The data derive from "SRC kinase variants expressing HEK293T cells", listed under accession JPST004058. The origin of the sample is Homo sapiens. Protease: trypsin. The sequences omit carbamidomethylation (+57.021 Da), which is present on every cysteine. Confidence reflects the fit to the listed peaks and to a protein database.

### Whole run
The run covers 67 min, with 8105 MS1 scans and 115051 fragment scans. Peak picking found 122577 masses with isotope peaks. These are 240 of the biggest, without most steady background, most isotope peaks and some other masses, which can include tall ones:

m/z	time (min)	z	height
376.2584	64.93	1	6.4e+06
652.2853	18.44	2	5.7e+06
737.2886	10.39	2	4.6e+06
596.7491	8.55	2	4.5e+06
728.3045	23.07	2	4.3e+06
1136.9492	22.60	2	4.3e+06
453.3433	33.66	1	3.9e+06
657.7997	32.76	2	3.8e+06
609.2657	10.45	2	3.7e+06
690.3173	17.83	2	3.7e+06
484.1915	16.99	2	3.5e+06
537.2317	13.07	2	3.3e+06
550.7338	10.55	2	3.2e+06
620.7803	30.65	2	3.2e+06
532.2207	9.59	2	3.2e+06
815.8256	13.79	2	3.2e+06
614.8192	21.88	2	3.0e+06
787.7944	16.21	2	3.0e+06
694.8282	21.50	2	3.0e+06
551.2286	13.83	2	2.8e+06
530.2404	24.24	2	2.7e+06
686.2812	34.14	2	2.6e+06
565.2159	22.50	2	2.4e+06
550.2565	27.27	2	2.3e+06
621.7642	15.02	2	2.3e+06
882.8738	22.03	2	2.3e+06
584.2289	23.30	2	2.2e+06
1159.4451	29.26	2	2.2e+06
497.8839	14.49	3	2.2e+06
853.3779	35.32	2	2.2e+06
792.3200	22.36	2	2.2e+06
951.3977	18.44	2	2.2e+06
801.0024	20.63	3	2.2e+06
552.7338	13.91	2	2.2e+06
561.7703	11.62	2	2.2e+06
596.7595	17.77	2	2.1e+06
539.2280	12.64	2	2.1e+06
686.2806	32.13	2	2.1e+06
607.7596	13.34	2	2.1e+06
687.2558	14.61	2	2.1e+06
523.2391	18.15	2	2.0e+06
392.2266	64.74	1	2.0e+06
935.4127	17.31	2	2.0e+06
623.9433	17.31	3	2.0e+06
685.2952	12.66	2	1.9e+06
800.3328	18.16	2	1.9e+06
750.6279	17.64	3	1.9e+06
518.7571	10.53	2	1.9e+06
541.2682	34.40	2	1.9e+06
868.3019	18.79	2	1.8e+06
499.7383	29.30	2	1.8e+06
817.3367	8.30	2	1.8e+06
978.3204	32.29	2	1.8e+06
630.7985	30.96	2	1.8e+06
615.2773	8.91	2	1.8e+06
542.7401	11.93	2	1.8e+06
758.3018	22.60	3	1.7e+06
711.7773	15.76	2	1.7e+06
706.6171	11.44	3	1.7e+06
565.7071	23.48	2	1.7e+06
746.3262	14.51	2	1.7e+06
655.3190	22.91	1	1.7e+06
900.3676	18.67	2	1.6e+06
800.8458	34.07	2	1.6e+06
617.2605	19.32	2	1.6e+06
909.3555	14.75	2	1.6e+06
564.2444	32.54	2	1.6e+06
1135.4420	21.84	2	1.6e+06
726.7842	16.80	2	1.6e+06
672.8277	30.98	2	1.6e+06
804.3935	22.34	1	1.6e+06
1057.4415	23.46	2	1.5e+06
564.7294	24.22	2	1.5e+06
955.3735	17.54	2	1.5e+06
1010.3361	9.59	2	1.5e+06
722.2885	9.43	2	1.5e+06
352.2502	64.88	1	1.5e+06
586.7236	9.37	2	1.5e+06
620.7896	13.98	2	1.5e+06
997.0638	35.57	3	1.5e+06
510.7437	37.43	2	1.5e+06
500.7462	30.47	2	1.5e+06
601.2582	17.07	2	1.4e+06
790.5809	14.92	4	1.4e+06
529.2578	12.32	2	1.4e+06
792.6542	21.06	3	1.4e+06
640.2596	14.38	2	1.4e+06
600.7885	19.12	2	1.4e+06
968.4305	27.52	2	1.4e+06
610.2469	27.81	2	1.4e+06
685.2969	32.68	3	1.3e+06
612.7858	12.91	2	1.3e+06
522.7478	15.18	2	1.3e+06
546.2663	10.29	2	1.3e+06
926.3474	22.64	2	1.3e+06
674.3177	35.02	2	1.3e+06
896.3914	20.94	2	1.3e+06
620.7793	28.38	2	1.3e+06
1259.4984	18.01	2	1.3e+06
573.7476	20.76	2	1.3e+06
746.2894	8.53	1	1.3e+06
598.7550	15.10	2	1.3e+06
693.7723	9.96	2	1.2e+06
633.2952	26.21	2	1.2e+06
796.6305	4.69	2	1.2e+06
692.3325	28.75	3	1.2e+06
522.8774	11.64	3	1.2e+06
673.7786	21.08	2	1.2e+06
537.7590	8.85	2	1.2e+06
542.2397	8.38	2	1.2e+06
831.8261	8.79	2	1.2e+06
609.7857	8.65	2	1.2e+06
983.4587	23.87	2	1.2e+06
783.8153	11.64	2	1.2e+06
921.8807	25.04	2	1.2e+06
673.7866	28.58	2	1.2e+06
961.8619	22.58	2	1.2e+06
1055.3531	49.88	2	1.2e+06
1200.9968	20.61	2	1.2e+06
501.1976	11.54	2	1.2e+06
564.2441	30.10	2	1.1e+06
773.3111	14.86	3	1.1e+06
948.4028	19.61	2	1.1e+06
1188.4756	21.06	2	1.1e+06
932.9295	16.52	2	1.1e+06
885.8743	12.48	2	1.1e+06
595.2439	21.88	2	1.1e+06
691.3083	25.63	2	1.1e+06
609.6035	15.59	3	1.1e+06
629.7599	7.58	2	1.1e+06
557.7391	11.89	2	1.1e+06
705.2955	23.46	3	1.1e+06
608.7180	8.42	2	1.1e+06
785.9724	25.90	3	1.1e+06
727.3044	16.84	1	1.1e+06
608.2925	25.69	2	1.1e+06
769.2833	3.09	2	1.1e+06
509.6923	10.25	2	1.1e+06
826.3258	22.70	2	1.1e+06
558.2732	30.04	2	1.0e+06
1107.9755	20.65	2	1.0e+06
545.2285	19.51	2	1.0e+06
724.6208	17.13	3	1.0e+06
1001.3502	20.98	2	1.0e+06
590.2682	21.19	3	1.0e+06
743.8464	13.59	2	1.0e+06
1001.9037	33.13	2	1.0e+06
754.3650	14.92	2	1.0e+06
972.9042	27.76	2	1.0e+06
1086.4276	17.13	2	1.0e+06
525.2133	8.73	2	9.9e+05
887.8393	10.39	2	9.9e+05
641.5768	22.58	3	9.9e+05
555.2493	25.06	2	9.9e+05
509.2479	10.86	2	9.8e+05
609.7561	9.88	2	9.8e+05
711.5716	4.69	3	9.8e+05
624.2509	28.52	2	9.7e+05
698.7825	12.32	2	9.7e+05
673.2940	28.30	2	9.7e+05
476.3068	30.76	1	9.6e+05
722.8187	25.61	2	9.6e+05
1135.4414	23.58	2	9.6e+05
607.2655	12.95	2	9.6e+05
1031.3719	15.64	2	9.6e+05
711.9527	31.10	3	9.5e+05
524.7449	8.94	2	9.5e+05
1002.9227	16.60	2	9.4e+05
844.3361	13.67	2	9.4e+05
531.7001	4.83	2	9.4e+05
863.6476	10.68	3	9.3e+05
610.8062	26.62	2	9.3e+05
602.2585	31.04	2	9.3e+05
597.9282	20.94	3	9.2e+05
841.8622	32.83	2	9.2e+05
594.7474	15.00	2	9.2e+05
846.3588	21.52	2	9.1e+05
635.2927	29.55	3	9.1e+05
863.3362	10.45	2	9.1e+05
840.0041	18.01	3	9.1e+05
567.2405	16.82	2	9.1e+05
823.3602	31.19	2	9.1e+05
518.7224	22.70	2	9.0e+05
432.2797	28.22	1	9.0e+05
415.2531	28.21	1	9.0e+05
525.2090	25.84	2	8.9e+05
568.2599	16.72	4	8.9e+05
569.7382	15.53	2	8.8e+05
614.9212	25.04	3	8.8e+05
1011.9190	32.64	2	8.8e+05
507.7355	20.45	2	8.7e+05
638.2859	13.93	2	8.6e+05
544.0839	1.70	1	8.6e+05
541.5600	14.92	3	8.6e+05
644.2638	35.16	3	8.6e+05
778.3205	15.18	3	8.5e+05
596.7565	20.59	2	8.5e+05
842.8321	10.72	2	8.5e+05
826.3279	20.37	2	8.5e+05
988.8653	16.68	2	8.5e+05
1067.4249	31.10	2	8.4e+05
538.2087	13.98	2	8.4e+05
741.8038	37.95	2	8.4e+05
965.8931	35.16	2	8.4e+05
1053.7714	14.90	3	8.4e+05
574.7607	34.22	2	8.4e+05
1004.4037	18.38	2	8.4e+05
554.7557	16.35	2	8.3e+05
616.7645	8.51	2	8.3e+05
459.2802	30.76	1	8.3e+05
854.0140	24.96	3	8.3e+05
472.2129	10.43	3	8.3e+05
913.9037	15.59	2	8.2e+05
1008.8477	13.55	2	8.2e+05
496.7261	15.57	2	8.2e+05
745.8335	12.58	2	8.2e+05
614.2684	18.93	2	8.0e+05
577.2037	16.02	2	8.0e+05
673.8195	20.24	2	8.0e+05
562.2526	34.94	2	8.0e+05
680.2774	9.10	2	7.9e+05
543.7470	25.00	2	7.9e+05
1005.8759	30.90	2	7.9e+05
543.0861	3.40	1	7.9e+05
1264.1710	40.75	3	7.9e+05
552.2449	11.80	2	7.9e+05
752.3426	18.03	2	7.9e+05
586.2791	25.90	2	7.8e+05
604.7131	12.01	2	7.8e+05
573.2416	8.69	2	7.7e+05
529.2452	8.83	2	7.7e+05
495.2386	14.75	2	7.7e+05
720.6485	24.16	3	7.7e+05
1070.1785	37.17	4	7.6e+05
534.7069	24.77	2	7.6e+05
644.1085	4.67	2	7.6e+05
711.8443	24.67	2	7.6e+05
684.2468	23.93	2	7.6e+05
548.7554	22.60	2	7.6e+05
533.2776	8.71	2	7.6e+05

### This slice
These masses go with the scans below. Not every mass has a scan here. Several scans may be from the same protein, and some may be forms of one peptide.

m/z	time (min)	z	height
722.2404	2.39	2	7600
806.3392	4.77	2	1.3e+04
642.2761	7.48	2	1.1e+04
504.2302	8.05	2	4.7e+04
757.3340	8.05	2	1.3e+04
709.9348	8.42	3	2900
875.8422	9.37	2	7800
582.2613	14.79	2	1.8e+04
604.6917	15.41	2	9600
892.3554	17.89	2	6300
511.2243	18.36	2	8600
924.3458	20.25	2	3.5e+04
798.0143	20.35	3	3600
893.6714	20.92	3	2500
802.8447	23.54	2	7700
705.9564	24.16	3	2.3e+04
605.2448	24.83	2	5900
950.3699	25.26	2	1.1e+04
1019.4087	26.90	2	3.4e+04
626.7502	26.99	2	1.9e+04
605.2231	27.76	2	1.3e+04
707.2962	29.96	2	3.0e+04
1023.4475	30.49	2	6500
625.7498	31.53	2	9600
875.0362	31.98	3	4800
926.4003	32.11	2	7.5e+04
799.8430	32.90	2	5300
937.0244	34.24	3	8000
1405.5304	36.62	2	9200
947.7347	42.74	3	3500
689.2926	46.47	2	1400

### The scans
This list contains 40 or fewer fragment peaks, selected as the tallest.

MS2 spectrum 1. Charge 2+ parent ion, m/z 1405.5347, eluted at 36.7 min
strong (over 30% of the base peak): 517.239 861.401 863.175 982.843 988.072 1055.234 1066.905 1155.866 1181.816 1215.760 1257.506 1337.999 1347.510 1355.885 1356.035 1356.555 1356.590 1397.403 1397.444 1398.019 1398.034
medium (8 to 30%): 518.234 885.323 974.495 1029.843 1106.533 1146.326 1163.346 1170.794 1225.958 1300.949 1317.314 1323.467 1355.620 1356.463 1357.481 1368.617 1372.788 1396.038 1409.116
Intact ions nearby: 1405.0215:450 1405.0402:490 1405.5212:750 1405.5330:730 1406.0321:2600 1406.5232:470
Rank 1: NTFTAWSDEES[+79.9663]DY[+79.9663]EIDDRDVNK via the M+1 peak
Probability correct: 0.15
Close rivals: NT[+79.9663]FTAWSDEES[+79.9663]DYEIDDRDVNK via the M+1 peak (prob. 0.10); NTFTAWS[+79.9663]DEESDY[+79.9663]EIDDRDVNK via the M+1 peak (prob. 0.10); NTFTAWS[+79.9663]DEES[+79.9663]DYEIDDRDVNK via the M+1 peak (prob. 0.05)
Peak annotations under the best match:
b5-H2O 517.239
b5-NH3 518.234
y7 861.401
y8 974.495
b20-H3PO4^2 1225.958
b21-NH3^2 1323.467
precursor-H3PO4^2 1356.035
precursor-H2O^2 1396.038

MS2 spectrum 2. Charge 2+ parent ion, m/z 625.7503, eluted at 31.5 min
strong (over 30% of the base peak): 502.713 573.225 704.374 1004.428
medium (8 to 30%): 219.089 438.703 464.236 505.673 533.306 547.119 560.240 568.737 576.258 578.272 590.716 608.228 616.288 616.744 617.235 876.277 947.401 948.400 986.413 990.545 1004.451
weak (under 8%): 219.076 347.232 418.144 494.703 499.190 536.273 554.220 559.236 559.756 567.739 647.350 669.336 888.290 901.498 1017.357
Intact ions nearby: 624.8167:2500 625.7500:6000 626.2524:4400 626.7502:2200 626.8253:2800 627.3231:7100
Rank 1: DMGY[+79.9663]GNWISK
Probability correct: 0.99
Close rivals: none
Peak annotations:
a2 219.076
y3 347.232
y8^2 502.713
y4 533.306
b4 547.119
y9-H2O^2 559.236
precursor-H2O^2 616.744
precursor-NH3^2 617.235
y5 647.350
y6 704.374
y7 947.401
y8-H2O 986.413
y8 1004.428
b8 1017.357

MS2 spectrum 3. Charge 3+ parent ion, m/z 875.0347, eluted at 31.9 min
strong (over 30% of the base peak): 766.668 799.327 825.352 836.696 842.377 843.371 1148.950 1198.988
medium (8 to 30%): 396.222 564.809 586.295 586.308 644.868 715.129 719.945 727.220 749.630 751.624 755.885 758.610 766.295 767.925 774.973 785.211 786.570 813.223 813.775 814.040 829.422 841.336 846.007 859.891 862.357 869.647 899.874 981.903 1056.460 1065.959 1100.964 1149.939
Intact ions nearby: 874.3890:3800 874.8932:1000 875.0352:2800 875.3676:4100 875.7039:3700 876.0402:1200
Rank 1: NLVS[+79.9663]PAY[+79.9663]CTQESREEIPGGEAR
Probability correct: 0.30
Close rivals: NLVS[+79.9663]PAYCTQES[+79.9663]REEIPGGEAR (prob. 0.15); NLVSPAY[+79.9663]CTQES[+79.9663]REEIPGGEAR (prob. 0.05)
Peak annotations under the best match:
b4-H3PO4 396.222
y6 586.295
y20^3 799.327
precursor-H3PO4^3 842.377
y15^2 859.891
y18-H2O^2 1056.460
y19^2 1148.950

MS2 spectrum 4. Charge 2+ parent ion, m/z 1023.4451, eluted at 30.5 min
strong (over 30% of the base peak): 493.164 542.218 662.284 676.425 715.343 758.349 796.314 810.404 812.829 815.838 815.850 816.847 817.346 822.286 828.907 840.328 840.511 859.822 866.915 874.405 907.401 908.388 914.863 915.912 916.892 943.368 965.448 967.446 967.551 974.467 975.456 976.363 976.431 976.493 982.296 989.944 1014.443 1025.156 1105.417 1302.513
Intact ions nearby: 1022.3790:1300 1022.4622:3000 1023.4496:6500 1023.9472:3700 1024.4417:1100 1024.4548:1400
Rank 1: SQSLPNSLDYTQTS[+79.9663]DPGR
Probability correct: 0.50
Close rivals: SQSLPNSLDYTQT[+79.9663]SDPGR (prob. 0.05)
Peak annotations under the best match:
b8-NH3 810.404
y14^2 815.838
y7 840.328
y16-H3PO4^2 866.915
y16-NH3^2 907.401
y16^2 915.912
precursor-H3PO4^2 974.467
precursor-H2O^2 1014.443

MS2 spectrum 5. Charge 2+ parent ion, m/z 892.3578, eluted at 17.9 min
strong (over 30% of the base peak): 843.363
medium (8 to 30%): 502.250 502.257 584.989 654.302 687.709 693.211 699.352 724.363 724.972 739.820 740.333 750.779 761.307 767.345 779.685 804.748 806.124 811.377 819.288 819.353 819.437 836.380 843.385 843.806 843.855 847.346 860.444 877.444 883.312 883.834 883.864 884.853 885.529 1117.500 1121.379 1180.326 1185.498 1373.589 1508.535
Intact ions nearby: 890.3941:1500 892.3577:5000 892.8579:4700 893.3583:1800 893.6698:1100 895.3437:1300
Rank 1: RFGEYNSNM[+15.9949]S[+79.9663]PEEK
Probability correct: 0.45
Close rivals: RFGEYNS[+79.9663]NM[+15.9949]SPEEK (prob. 0.40)
Peak annotations under the best match:
y4 502.250
b6 767.345
b13^2 819.288
b7-H2O 836.380
precursor-H3PO4^2 843.363
precursor-NH3^2 883.834
b12 1508.535

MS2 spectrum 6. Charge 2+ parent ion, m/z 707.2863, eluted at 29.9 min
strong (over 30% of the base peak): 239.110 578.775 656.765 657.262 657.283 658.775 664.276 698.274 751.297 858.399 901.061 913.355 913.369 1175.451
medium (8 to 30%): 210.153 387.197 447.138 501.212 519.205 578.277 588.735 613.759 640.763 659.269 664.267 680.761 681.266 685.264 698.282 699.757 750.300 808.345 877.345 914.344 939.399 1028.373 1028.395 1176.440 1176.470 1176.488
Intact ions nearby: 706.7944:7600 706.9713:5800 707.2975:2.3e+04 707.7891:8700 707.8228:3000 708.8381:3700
Rank 1: THFDYQFGY[+79.9663]R
Probability correct: 0.98
Close rivals: none
Peak annotations:
b2 239.110
b4 501.212
y9^2 656.765
b5 664.276
precursor-H2O^2 698.282
y5 750.300
y6 913.355
b7 939.399
y7 1028.395
y8 1175.451

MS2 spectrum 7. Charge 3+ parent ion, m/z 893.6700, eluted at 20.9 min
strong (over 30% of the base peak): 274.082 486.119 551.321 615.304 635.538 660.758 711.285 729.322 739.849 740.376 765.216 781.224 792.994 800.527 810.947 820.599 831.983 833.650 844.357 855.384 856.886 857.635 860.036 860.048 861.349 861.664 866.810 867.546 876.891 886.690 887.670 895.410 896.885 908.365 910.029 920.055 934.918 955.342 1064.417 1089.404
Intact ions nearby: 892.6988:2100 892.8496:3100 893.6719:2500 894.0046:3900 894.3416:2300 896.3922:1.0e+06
Rank 1: no confident match

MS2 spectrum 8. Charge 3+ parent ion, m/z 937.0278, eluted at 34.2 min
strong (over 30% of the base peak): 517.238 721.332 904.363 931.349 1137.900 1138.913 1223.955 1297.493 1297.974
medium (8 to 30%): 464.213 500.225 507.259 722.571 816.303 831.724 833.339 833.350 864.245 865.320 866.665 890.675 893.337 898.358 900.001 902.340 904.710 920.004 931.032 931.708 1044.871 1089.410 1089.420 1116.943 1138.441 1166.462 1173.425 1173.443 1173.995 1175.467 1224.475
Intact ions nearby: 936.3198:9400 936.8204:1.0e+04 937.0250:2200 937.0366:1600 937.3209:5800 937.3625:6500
Rank 1: NTFTAWSDEES[+79.9663]DY[+79.9663]EIDDRDVNK
Probability correct: 0.45
Close rivals: NTFTAWS[+79.9663]DEESDY[+79.9663]EIDDRDVNK (prob. 0.10)
Peak annotations under the best match:
b4 464.213
b5-H2O 517.238
b6 721.332
y19^3 816.303
precursor-H3PO4^3 904.363
precursor-H2O^3 931.032
precursor-NH3^3 931.349
y16^2 1044.871
y17^2 1137.900
y18^2 1173.425
y19^2 1223.955
y20^2 1297.493

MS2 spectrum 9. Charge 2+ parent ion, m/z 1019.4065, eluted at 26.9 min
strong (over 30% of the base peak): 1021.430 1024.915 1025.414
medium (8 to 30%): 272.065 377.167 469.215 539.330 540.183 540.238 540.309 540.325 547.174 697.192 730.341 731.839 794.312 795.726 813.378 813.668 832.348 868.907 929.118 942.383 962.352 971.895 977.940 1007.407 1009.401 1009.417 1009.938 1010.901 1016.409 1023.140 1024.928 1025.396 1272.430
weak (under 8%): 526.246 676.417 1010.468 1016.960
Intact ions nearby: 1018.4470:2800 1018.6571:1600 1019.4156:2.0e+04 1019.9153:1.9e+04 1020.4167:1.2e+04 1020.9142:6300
Rank 1: YREEEMT[+79.9663]VVEEADDDK
Probability correct: 0.60
Close rivals: none
Peak annotations:
y3 377.167
precursor-NH3^2 1010.901

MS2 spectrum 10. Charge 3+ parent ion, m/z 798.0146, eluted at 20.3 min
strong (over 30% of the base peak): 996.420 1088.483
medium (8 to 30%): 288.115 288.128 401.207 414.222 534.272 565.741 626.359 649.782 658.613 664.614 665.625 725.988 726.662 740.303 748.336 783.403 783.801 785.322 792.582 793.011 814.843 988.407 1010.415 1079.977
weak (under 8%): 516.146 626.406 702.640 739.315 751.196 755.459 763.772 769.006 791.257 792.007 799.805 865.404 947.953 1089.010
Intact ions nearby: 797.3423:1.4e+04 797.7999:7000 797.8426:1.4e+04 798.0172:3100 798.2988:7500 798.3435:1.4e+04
Rank 1: SEALPEHTPY[+79.9663]CEASNPRPEK
Probability correct: 0.85
Close rivals: none
Peak annotations:
b3 288.115
b4 401.207
y7^2 414.222
y5 626.359
y18^3 725.988
y19^3 769.006
precursor-H2O^3 792.007
y13^2 814.843
b8 865.404
y16^2 996.420
b17^2 1010.415
y18-NH3^2 1079.977
y18^2 1088.483

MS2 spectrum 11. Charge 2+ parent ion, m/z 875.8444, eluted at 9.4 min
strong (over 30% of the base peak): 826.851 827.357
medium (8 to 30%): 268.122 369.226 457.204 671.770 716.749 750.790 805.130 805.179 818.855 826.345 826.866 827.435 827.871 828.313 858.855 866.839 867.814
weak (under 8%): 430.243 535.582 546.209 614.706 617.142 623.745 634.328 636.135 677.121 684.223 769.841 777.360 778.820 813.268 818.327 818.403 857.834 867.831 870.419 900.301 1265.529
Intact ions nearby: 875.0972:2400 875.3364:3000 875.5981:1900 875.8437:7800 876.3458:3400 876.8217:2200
Rank 1: DSGKS[+79.9663]EESSHYSTEK
Probability correct: 0.75
Close rivals: DS[+79.9663]GKSEESSHYSTEK (prob. 0.10)
Peak annotations under the best match:
b5-H3PO4 457.204
b6 684.223
b7 813.268
y14^2 818.327
precursor-H3PO4^2 826.851
precursor-H2O^2 866.839
b8 900.301
y11-H3PO4 1265.529

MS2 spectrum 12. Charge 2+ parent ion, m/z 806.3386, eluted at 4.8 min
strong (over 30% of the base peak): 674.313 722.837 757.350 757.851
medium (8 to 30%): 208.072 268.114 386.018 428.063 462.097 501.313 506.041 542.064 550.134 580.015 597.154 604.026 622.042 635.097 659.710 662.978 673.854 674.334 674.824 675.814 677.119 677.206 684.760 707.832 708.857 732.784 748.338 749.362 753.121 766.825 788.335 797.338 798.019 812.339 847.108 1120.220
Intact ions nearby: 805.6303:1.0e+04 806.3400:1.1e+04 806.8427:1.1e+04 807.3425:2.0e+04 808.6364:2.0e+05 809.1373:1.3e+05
Rank 1: S[+79.9663]PHRSSPS[+79.9663]DTRPK
Probability correct: 0.45
Close rivals: S[+79.9663]PHRSS[+79.9663]PSDTRPK (prob. 0.30); S[+79.9663]PHRS[+79.9663]SPSDTRPK (prob. 0.15)
Peak annotations under the best match:
y4 501.313
y12-H3PO4^2 673.854
y11^2 674.313
b11^2 684.760
y12^2 722.837
precursor-H3PO4^2 757.350
precursor-H3PO4^2 M+1 757.851
precursor-H2O^2 797.338

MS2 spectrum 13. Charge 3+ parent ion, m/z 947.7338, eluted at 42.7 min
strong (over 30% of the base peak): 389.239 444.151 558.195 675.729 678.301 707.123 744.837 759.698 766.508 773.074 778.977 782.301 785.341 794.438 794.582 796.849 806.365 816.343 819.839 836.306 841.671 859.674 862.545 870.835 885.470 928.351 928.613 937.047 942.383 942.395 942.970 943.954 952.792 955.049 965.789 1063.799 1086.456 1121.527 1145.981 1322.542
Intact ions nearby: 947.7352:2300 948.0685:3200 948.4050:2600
Rank 1: SIY[+79.9663]NLNEDEELTHY[+79.9663]GQSLADIEK
Probability correct: 0.25
Close rivals: SIY[+79.9663]NLNEDEELTHYGQS[+79.9663]LADIEK (prob. 0.25)
Peak annotations under the best match:
y3 389.239
b3 444.151
b4 558.195
b13^2 819.839
y8-H2O 885.470

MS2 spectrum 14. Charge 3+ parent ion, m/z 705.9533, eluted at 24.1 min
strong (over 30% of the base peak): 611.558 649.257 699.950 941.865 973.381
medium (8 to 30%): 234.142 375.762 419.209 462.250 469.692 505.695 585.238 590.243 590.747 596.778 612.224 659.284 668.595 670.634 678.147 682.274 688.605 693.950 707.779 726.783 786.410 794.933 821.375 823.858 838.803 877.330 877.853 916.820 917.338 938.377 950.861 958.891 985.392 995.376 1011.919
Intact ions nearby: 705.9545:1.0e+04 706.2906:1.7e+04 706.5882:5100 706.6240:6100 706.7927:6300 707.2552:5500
Rank 1: AVIHY[+79.9663]RDDETMY[+79.9663]VESK
Probability correct: 0.95
Close rivals: AVIHY[+79.9663]RDDET[+79.9663]MYVESK (prob. 0.05)
Peak annotations under the best match:
y2 234.142
y4 462.250
b9^2 590.243
b9^2 M+1 590.747
y15^3 682.274
precursor-H2O^3 699.950
y11^2 726.783
b13^2 877.330
y13^2 916.820
b14^2 941.865
y14^2 973.381
b15^2 985.392

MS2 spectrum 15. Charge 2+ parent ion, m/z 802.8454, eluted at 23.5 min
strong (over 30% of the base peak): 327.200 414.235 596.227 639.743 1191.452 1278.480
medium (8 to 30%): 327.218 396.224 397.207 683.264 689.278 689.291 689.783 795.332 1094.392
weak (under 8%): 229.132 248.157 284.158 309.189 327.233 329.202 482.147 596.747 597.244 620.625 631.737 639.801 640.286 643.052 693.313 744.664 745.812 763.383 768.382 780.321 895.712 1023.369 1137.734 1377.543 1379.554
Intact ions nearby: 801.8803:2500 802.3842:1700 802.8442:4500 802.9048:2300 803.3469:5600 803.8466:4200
Rank 1: NLVSPAY[+79.9663]CTQESR
Probability correct: 0.95
Close rivals: none
Peak annotations:
int. VSP 284.158
b3-H2O 309.189
b3 327.200
b4-H2O 396.224
b4-NH3 397.207
b4 414.235
y9^2 596.227
y10^2 639.743
y11^2 689.278
y11^2 M+1 689.783
y12^2 745.812
y6 780.321
y7 1023.369
y8 1094.392
y9 1191.452
y10 1278.480
y11 1377.543

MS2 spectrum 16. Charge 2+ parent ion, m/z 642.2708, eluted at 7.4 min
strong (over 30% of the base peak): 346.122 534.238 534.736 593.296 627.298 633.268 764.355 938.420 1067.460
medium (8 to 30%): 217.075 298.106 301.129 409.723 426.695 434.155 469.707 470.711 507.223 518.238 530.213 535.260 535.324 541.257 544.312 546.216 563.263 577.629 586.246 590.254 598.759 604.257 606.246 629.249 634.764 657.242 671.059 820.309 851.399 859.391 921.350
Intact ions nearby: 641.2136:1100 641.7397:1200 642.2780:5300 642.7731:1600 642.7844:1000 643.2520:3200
Rank 1: SEESSHYSTEK
Probability correct: 0.99
Close rivals: none
Peak annotations:
int. HY 301.129
b3 346.122
y8^2 469.707
y9^2 534.238
y10-NH3^2 590.254
y10^2 598.759
y5 627.298
a6 629.249
precursor-H2O^2 633.268
b6 657.242
y6 764.355
b7 820.309
y7 851.399
y8 938.420
y9 1067.460

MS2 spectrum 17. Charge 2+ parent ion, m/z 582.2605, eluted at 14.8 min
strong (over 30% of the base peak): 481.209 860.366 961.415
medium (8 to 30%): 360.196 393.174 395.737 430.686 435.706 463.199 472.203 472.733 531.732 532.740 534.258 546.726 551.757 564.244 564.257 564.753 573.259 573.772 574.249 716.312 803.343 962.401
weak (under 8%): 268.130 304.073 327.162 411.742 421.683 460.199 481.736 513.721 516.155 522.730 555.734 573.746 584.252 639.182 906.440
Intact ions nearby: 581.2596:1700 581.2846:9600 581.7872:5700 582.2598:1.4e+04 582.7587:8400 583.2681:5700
Rank 1: TTTGSY[+79.9663]IANR
Probability correct: 0.99
Close rivals: none
Peak annotations:
y3 360.196
y6-H2O^2 393.174
y7-H2O^2 421.683
y7^2 430.686
y8-H2O^2 472.203
y8^2 481.209
y9-H2O^2 522.730
y9^2 531.732
precursor-H2O^2 573.259
precursor-NH3^2 573.746
y5 716.312
y6 803.343
y7 860.366
y8 961.415

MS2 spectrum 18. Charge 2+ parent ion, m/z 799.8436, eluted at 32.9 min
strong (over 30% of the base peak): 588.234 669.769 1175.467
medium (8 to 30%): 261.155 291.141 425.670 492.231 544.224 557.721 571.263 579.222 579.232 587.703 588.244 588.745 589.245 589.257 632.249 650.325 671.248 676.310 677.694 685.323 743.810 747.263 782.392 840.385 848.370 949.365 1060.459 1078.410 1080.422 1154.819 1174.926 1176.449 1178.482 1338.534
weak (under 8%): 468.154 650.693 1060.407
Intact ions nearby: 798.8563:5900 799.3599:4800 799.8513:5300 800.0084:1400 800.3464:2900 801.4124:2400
Rank 1: IFYPETTDVY[+79.9663]DR
Probability correct: 0.99
Close rivals: none
Peak annotations:
b2 261.155
int. PETTD 544.224
y9-H2O^2 579.232
y9^2 588.234
y4 632.249
b5 650.325
y10^2 669.769
y5 747.263
y7 949.365
y8-H2O 1060.407
y8 1078.410
y9 1175.467
y10 1338.534

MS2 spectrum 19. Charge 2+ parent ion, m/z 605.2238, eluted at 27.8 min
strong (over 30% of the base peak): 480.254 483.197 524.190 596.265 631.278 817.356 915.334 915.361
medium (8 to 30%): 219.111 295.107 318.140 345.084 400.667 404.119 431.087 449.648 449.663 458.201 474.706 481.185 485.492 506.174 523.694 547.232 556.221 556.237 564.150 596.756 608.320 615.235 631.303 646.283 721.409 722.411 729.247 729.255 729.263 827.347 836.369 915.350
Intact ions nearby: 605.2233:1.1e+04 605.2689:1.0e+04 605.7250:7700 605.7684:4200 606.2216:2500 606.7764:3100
Rank 1: YMWDS[+79.9663]QSGR
Probability correct: 0.50
Close rivals: YMWDSQS[+79.9663]GR (prob. 0.40)
Peak annotations under the best match:
b2 295.107
y7-NH3^2 449.663
y8-H3PO4^2 474.706
b3 481.185
y8^2 523.694
precursor-H3PO4^2 556.237
y6-H3PO4 631.278
y6 729.255
y7-H3PO4 817.356
y7 915.334

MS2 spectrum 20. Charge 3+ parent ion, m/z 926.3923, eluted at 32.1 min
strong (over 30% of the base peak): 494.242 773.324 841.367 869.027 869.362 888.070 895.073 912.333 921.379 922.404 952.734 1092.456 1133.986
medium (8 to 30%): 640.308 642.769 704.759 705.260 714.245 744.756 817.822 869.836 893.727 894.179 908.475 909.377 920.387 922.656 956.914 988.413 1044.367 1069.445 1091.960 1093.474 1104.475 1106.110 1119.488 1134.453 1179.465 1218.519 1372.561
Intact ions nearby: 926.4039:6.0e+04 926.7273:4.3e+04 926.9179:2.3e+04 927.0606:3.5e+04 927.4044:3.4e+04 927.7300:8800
Rank 1: TAHNSEADLEESFNEHELEPSS[+79.9663]PK
Probability correct: 0.65
Close rivals: TAHNSEADLEESFNEHELEPS[+79.9663]SPK (prob. 0.25)
Peak annotations under the best match:
b12^2 642.769
b14^2 773.324
y22^3 869.027
y22^3 M+1 869.362
precursor-H3PO4^3 893.727
precursor-H2O^3 920.387
y18^2 1069.445
b19^2 1091.960
b19^2 M+1 1092.456
b22-H3PO4^2 1218.519

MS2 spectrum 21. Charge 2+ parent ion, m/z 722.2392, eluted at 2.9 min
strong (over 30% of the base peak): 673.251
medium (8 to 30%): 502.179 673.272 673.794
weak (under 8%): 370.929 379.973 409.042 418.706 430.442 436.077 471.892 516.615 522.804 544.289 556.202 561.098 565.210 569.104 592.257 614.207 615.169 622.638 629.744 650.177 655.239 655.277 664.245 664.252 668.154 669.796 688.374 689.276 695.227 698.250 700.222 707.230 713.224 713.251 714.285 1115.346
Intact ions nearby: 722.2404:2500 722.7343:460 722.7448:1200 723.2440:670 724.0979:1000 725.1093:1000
Rank 1: SEESS[+79.9663]HY[+79.9663]STEK
Probability correct: 0.25
Close rivals: SEESSHY[+79.9663]S[+79.9663]TEK (prob. 0.15); SEES[+79.9663]SHY[+79.9663]STEK (prob. 0.15); SEES[+79.9663]SHYS[+79.9663]TEK (prob. 0.05)
Peak annotations under the best match:
b5-H3PO4 502.179
y9-H3PO4^2 565.210
y9^2 614.207
y10-H3PO4^2 629.744
precursor-H3PO4^2 673.251
precursor-H2O^2 713.224

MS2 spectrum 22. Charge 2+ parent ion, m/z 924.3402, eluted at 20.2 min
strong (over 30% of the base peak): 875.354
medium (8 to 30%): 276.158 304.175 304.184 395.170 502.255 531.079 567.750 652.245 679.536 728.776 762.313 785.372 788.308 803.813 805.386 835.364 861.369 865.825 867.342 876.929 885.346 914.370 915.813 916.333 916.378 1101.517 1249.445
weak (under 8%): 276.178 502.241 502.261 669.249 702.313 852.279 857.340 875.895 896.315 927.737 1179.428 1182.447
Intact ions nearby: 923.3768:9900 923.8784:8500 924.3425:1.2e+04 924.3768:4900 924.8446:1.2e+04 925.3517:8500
Rank 1: RFGEY[+79.9663]NSNMS[+79.9663]PEEK
Probability correct: 0.85
Close rivals: RFGEYNS[+79.9663]NMS[+79.9663]PEEK (prob. 0.05)
Peak annotations under the best match:
y2 276.158
a2 276.178
b2 304.175
y4 502.255
y5 669.249
y6-H3PO4 702.313
precursor-H3PO4^2 875.354
y7-H2O 896.315
precursor-NH3^2 915.813
b7-H2O 916.333
b9 1179.428

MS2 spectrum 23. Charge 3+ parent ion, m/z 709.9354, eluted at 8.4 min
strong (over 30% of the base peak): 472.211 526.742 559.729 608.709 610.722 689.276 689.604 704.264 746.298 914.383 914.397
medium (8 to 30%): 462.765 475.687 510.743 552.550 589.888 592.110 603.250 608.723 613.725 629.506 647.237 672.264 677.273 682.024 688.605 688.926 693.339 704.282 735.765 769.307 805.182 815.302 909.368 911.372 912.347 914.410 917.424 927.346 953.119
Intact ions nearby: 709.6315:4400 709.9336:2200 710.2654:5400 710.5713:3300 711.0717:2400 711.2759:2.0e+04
Rank 1: STSSHGTDEM[+15.9949]ESSSY[+79.9663]RDR
Probability correct: 0.45
Close rivals: none
Peak annotations:
y7^2 475.687
y9^2 613.725
precursor-H3PO4^3 677.273
precursor-CH4SO^3 688.605
y4 689.276
precursor-NH3^3 704.264
y11^2 735.765

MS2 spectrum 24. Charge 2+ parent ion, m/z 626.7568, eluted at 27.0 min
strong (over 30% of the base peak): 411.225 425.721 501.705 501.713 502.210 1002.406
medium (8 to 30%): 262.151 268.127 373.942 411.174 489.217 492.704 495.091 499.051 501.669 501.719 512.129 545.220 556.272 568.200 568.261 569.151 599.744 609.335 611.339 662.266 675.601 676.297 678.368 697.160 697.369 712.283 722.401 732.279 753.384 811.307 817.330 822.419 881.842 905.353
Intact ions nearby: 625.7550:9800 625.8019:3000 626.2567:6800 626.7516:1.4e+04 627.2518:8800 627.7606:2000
Rank 1: YSPENFPY[+79.9663]R
Probability correct: 0.99
Close rivals: none
Peak annotations:
y7-H2O^2 492.704
y7^2 501.705
y8^2 545.220
y4 662.266
y6 905.353
y7 1002.406

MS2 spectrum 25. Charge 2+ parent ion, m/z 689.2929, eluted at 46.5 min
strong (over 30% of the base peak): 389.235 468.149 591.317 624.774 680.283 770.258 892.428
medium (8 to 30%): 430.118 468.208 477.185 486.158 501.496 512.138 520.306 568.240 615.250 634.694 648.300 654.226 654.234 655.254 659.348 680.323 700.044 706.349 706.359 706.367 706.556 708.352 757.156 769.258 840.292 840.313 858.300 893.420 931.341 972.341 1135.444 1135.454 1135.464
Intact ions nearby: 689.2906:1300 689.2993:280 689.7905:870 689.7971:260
Rank 1: ELY[+79.9663]WDAMLEK
Probability correct: 0.99
Close rivals: none
Peak annotations:
y3 389.235
int. Y[+79.9663]W 430.118
b3-H2O 468.149
b3 486.158
y8^2 568.240
y5 591.317
y9^2 624.774
b4-H2O 654.234
precursor-H2O^2 680.283
y6 706.349
b5-H2O 769.258
b6-H2O 840.292
b6 858.300
y7 892.428
y8 1135.454

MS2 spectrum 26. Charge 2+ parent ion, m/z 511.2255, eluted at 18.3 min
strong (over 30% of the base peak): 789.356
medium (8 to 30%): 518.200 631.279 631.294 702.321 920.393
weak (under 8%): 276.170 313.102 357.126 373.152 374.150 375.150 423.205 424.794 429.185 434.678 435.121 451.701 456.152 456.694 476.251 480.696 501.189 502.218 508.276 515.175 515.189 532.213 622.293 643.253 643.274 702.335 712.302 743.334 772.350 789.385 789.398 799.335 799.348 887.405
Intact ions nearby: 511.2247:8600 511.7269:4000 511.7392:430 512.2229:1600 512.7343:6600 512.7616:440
Rank 1: TMSAIY[+79.9663]QK
Probability correct: 0.99
Close rivals: none
Peak annotations:
b4-H2O 373.152
precursor-H2O^2 502.218
int. SAIY[+79.9663] 515.189
y3 518.200
y4 631.279
y5 702.321
y6 789.356
y7 920.393

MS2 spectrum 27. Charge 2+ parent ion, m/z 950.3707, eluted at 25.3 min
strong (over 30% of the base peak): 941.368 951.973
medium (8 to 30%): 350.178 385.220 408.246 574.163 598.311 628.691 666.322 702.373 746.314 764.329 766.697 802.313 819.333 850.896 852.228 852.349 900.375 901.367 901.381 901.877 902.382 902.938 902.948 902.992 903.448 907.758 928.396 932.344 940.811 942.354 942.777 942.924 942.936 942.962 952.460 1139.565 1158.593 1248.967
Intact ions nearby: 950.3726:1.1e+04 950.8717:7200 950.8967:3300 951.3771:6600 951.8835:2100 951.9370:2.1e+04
Rank 1: EY[+79.9663]AENIGDGRS[+79.9663]PEFR
Probability correct: 0.60
Close rivals: none
Peak annotations:
y13^2 764.329
precursor-H3PO4^2 901.381
precursor-H3PO4^2 M+1 901.877
precursor-H3PO4^2 M+2 902.382
y7 928.396
precursor-H2O^2 941.368

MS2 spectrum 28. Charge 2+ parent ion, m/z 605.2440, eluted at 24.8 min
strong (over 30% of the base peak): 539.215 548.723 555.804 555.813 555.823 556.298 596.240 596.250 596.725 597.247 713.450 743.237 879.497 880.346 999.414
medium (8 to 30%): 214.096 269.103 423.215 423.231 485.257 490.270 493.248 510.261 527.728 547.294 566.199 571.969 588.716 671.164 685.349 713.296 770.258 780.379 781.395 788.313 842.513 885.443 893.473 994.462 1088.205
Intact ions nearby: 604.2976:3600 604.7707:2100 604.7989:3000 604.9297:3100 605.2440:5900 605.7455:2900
Rank 1: NTNY[+79.9663]DVFEK
Probability correct: 0.90
Close rivals: none
Peak annotations:
y3 423.231
y8-H2O^2 539.215
precursor-H2O^2 596.240
precursor-NH3^2 596.725
b5-NH3 671.164
y6 880.346

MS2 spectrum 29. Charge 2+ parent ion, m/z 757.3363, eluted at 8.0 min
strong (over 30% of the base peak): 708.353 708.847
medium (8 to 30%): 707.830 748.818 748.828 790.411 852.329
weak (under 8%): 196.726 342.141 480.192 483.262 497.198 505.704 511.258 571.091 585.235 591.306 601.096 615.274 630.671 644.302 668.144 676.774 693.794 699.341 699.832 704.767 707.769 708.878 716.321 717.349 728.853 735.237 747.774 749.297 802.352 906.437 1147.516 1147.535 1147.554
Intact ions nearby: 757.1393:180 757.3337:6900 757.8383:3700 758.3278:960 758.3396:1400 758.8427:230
Rank 1: KAS[+79.9663]GGQDGAASSAGAAK
Probability correct: 0.90
Close rivals: none
Peak annotations:
b11^2 505.704
b6-H3PO4 511.258
y7 591.306
y16-H3PO4^2 644.302
precursor-H3PO4^2 708.353
precursor-NH3^2 748.818
y10 790.411
b9 852.329
y14 1147.535

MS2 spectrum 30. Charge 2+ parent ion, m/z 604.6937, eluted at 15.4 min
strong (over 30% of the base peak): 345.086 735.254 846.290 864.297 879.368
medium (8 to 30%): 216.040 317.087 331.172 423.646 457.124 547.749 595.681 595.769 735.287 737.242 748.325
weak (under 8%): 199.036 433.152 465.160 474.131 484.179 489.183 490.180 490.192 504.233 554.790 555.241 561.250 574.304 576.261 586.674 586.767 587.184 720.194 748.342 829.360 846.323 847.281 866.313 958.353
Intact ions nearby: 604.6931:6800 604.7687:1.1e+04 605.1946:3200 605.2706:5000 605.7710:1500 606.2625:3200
Rank 1: Y[+79.9663]TEMDY[+79.9663]AR
Probability correct: 0.85
Close rivals: none
Peak annotations:
a1 216.040
a2 317.087
b2 345.086
y6-H2O^2 423.646
b3 474.131
y3 489.183
y4-NH3 587.184
precursor-H2O^2 595.681
b5 720.194
y5 735.254
y6-H2O 846.290
y6-NH3 847.281
y6 864.297

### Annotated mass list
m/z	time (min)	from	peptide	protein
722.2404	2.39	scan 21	SEESS[+79.9663]HY[+79.9663]STEK (only a guess)	ADAR, if the peptide is right
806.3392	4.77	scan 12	S[+79.9663]PHRSSPS[+79.9663]DTRPK (site uncertain)	PHF6
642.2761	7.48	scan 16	SEESSHYSTEK	ADAR
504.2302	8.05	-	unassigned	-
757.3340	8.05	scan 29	KAS[+79.9663]GGQDGAASSAGAAK	URB1
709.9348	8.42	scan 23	STSSHGTDEM[+15.9949]ESSSY[+79.9663]RDR (only a guess)	PHF6, if the peptide is right
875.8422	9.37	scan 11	DSGKS[+79.9663]EESSHYSTEK (site uncertain)	ADAR
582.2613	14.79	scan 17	TTTGSY[+79.9663]IANR	PSMB6
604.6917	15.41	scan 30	Y[+79.9663]TEMDY[+79.9663]AR	MRTO4
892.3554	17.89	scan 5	RFGEYNSNM[+15.9949]S[+79.9663]PEEK (site uncertain)	NOP14
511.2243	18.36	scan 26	TMSAIY[+79.9663]QK	STRIP1 (or a close relative)
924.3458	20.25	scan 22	RFGEY[+79.9663]NSNMS[+79.9663]PEEK (site uncertain)	NOP14
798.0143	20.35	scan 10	SEALPEHTPY[+79.9663]CEASNPRPEK	CEP170B
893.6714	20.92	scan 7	unassigned	-
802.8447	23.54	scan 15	NLVSPAY[+79.9663]CTQESR	TXLNG
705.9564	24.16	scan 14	AVIHY[+79.9663]RDDETMY[+79.9663]VESK (site uncertain)	ARPC2
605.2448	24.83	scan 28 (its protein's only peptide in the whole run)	NTNY[+79.9663]DVFEK	MRPS15 (rests on one peptide)
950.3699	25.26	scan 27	EY[+79.9663]AENIGDGRS[+79.9663]PEFR (uncertain)	CTNNBL1, if the peptide is right
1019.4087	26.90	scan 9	YREEEMT[+79.9663]VVEEADDDK (uncertain)	CTNNBL1, if the peptide is right
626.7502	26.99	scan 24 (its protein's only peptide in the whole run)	YSPENFPY[+79.9663]R	TBCEL (rests on one peptide)
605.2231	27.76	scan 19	YMWDS[+79.9663]QSGR (site uncertain)	MRTO4
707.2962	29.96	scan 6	THFDYQFGY[+79.9663]R	LARP1
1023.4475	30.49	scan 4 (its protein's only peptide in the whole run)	SQSLPNSLDYTQTS[+79.9663]DPGR (only a guess)	RMDN3, if the peptide is right (rests on one peptide)
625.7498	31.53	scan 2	DMGY[+79.9663]GNWISK	ADAR
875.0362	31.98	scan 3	NLVS[+79.9663]PAY[+79.9663]CTQESREEIPGGEAR (only a guess)	TXLNG, if the peptide is right
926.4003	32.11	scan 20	TAHNSEADLEESFNEHELEPSS[+79.9663]PK (site uncertain)	PHF6
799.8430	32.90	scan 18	IFYPETTDVY[+79.9663]DR	IQGAP2
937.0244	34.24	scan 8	NTFTAWSDEES[+79.9663]DY[+79.9663]EIDDRDVNK (only a guess)	LARP1, if the peptide is right
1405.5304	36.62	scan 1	NTFTAWSDEES[+79.9663]DY[+79.9663]EIDDRDVNK via the M+1 peak (only a guess)	LARP1, if the peptide is right
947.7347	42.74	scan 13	SIY[+79.9663]NLNEDEELTHY[+79.9663]GQSLADIEK (only a guess)	NOP14, if the peptide is right
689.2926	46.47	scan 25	ELY[+79.9663]WDAMLEK	ZNF446

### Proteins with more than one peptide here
- Scans 2, 11 and 16: 3 peptides of Double-stranded RNA-specific adenosine deaminase (ADAR, P55265). These scans cover residues 577-591 and 1205-1214 of its 1226 residues. Scan 21 may belong here too.
- Scans 12 and 20: 2 peptides of PHD finger protein 6 (PHF6, Q8IWS0). These scans cover residues 134-157 and 199-211 of its 365 residues. Scan 23 may belong here too.
- Scans 19 and 30: 2 peptides of mRNA turnover protein 4 homolog (MRTO4, Q9UKD2). These scans cover residues 119-126 and 206-214 of its 239 residues.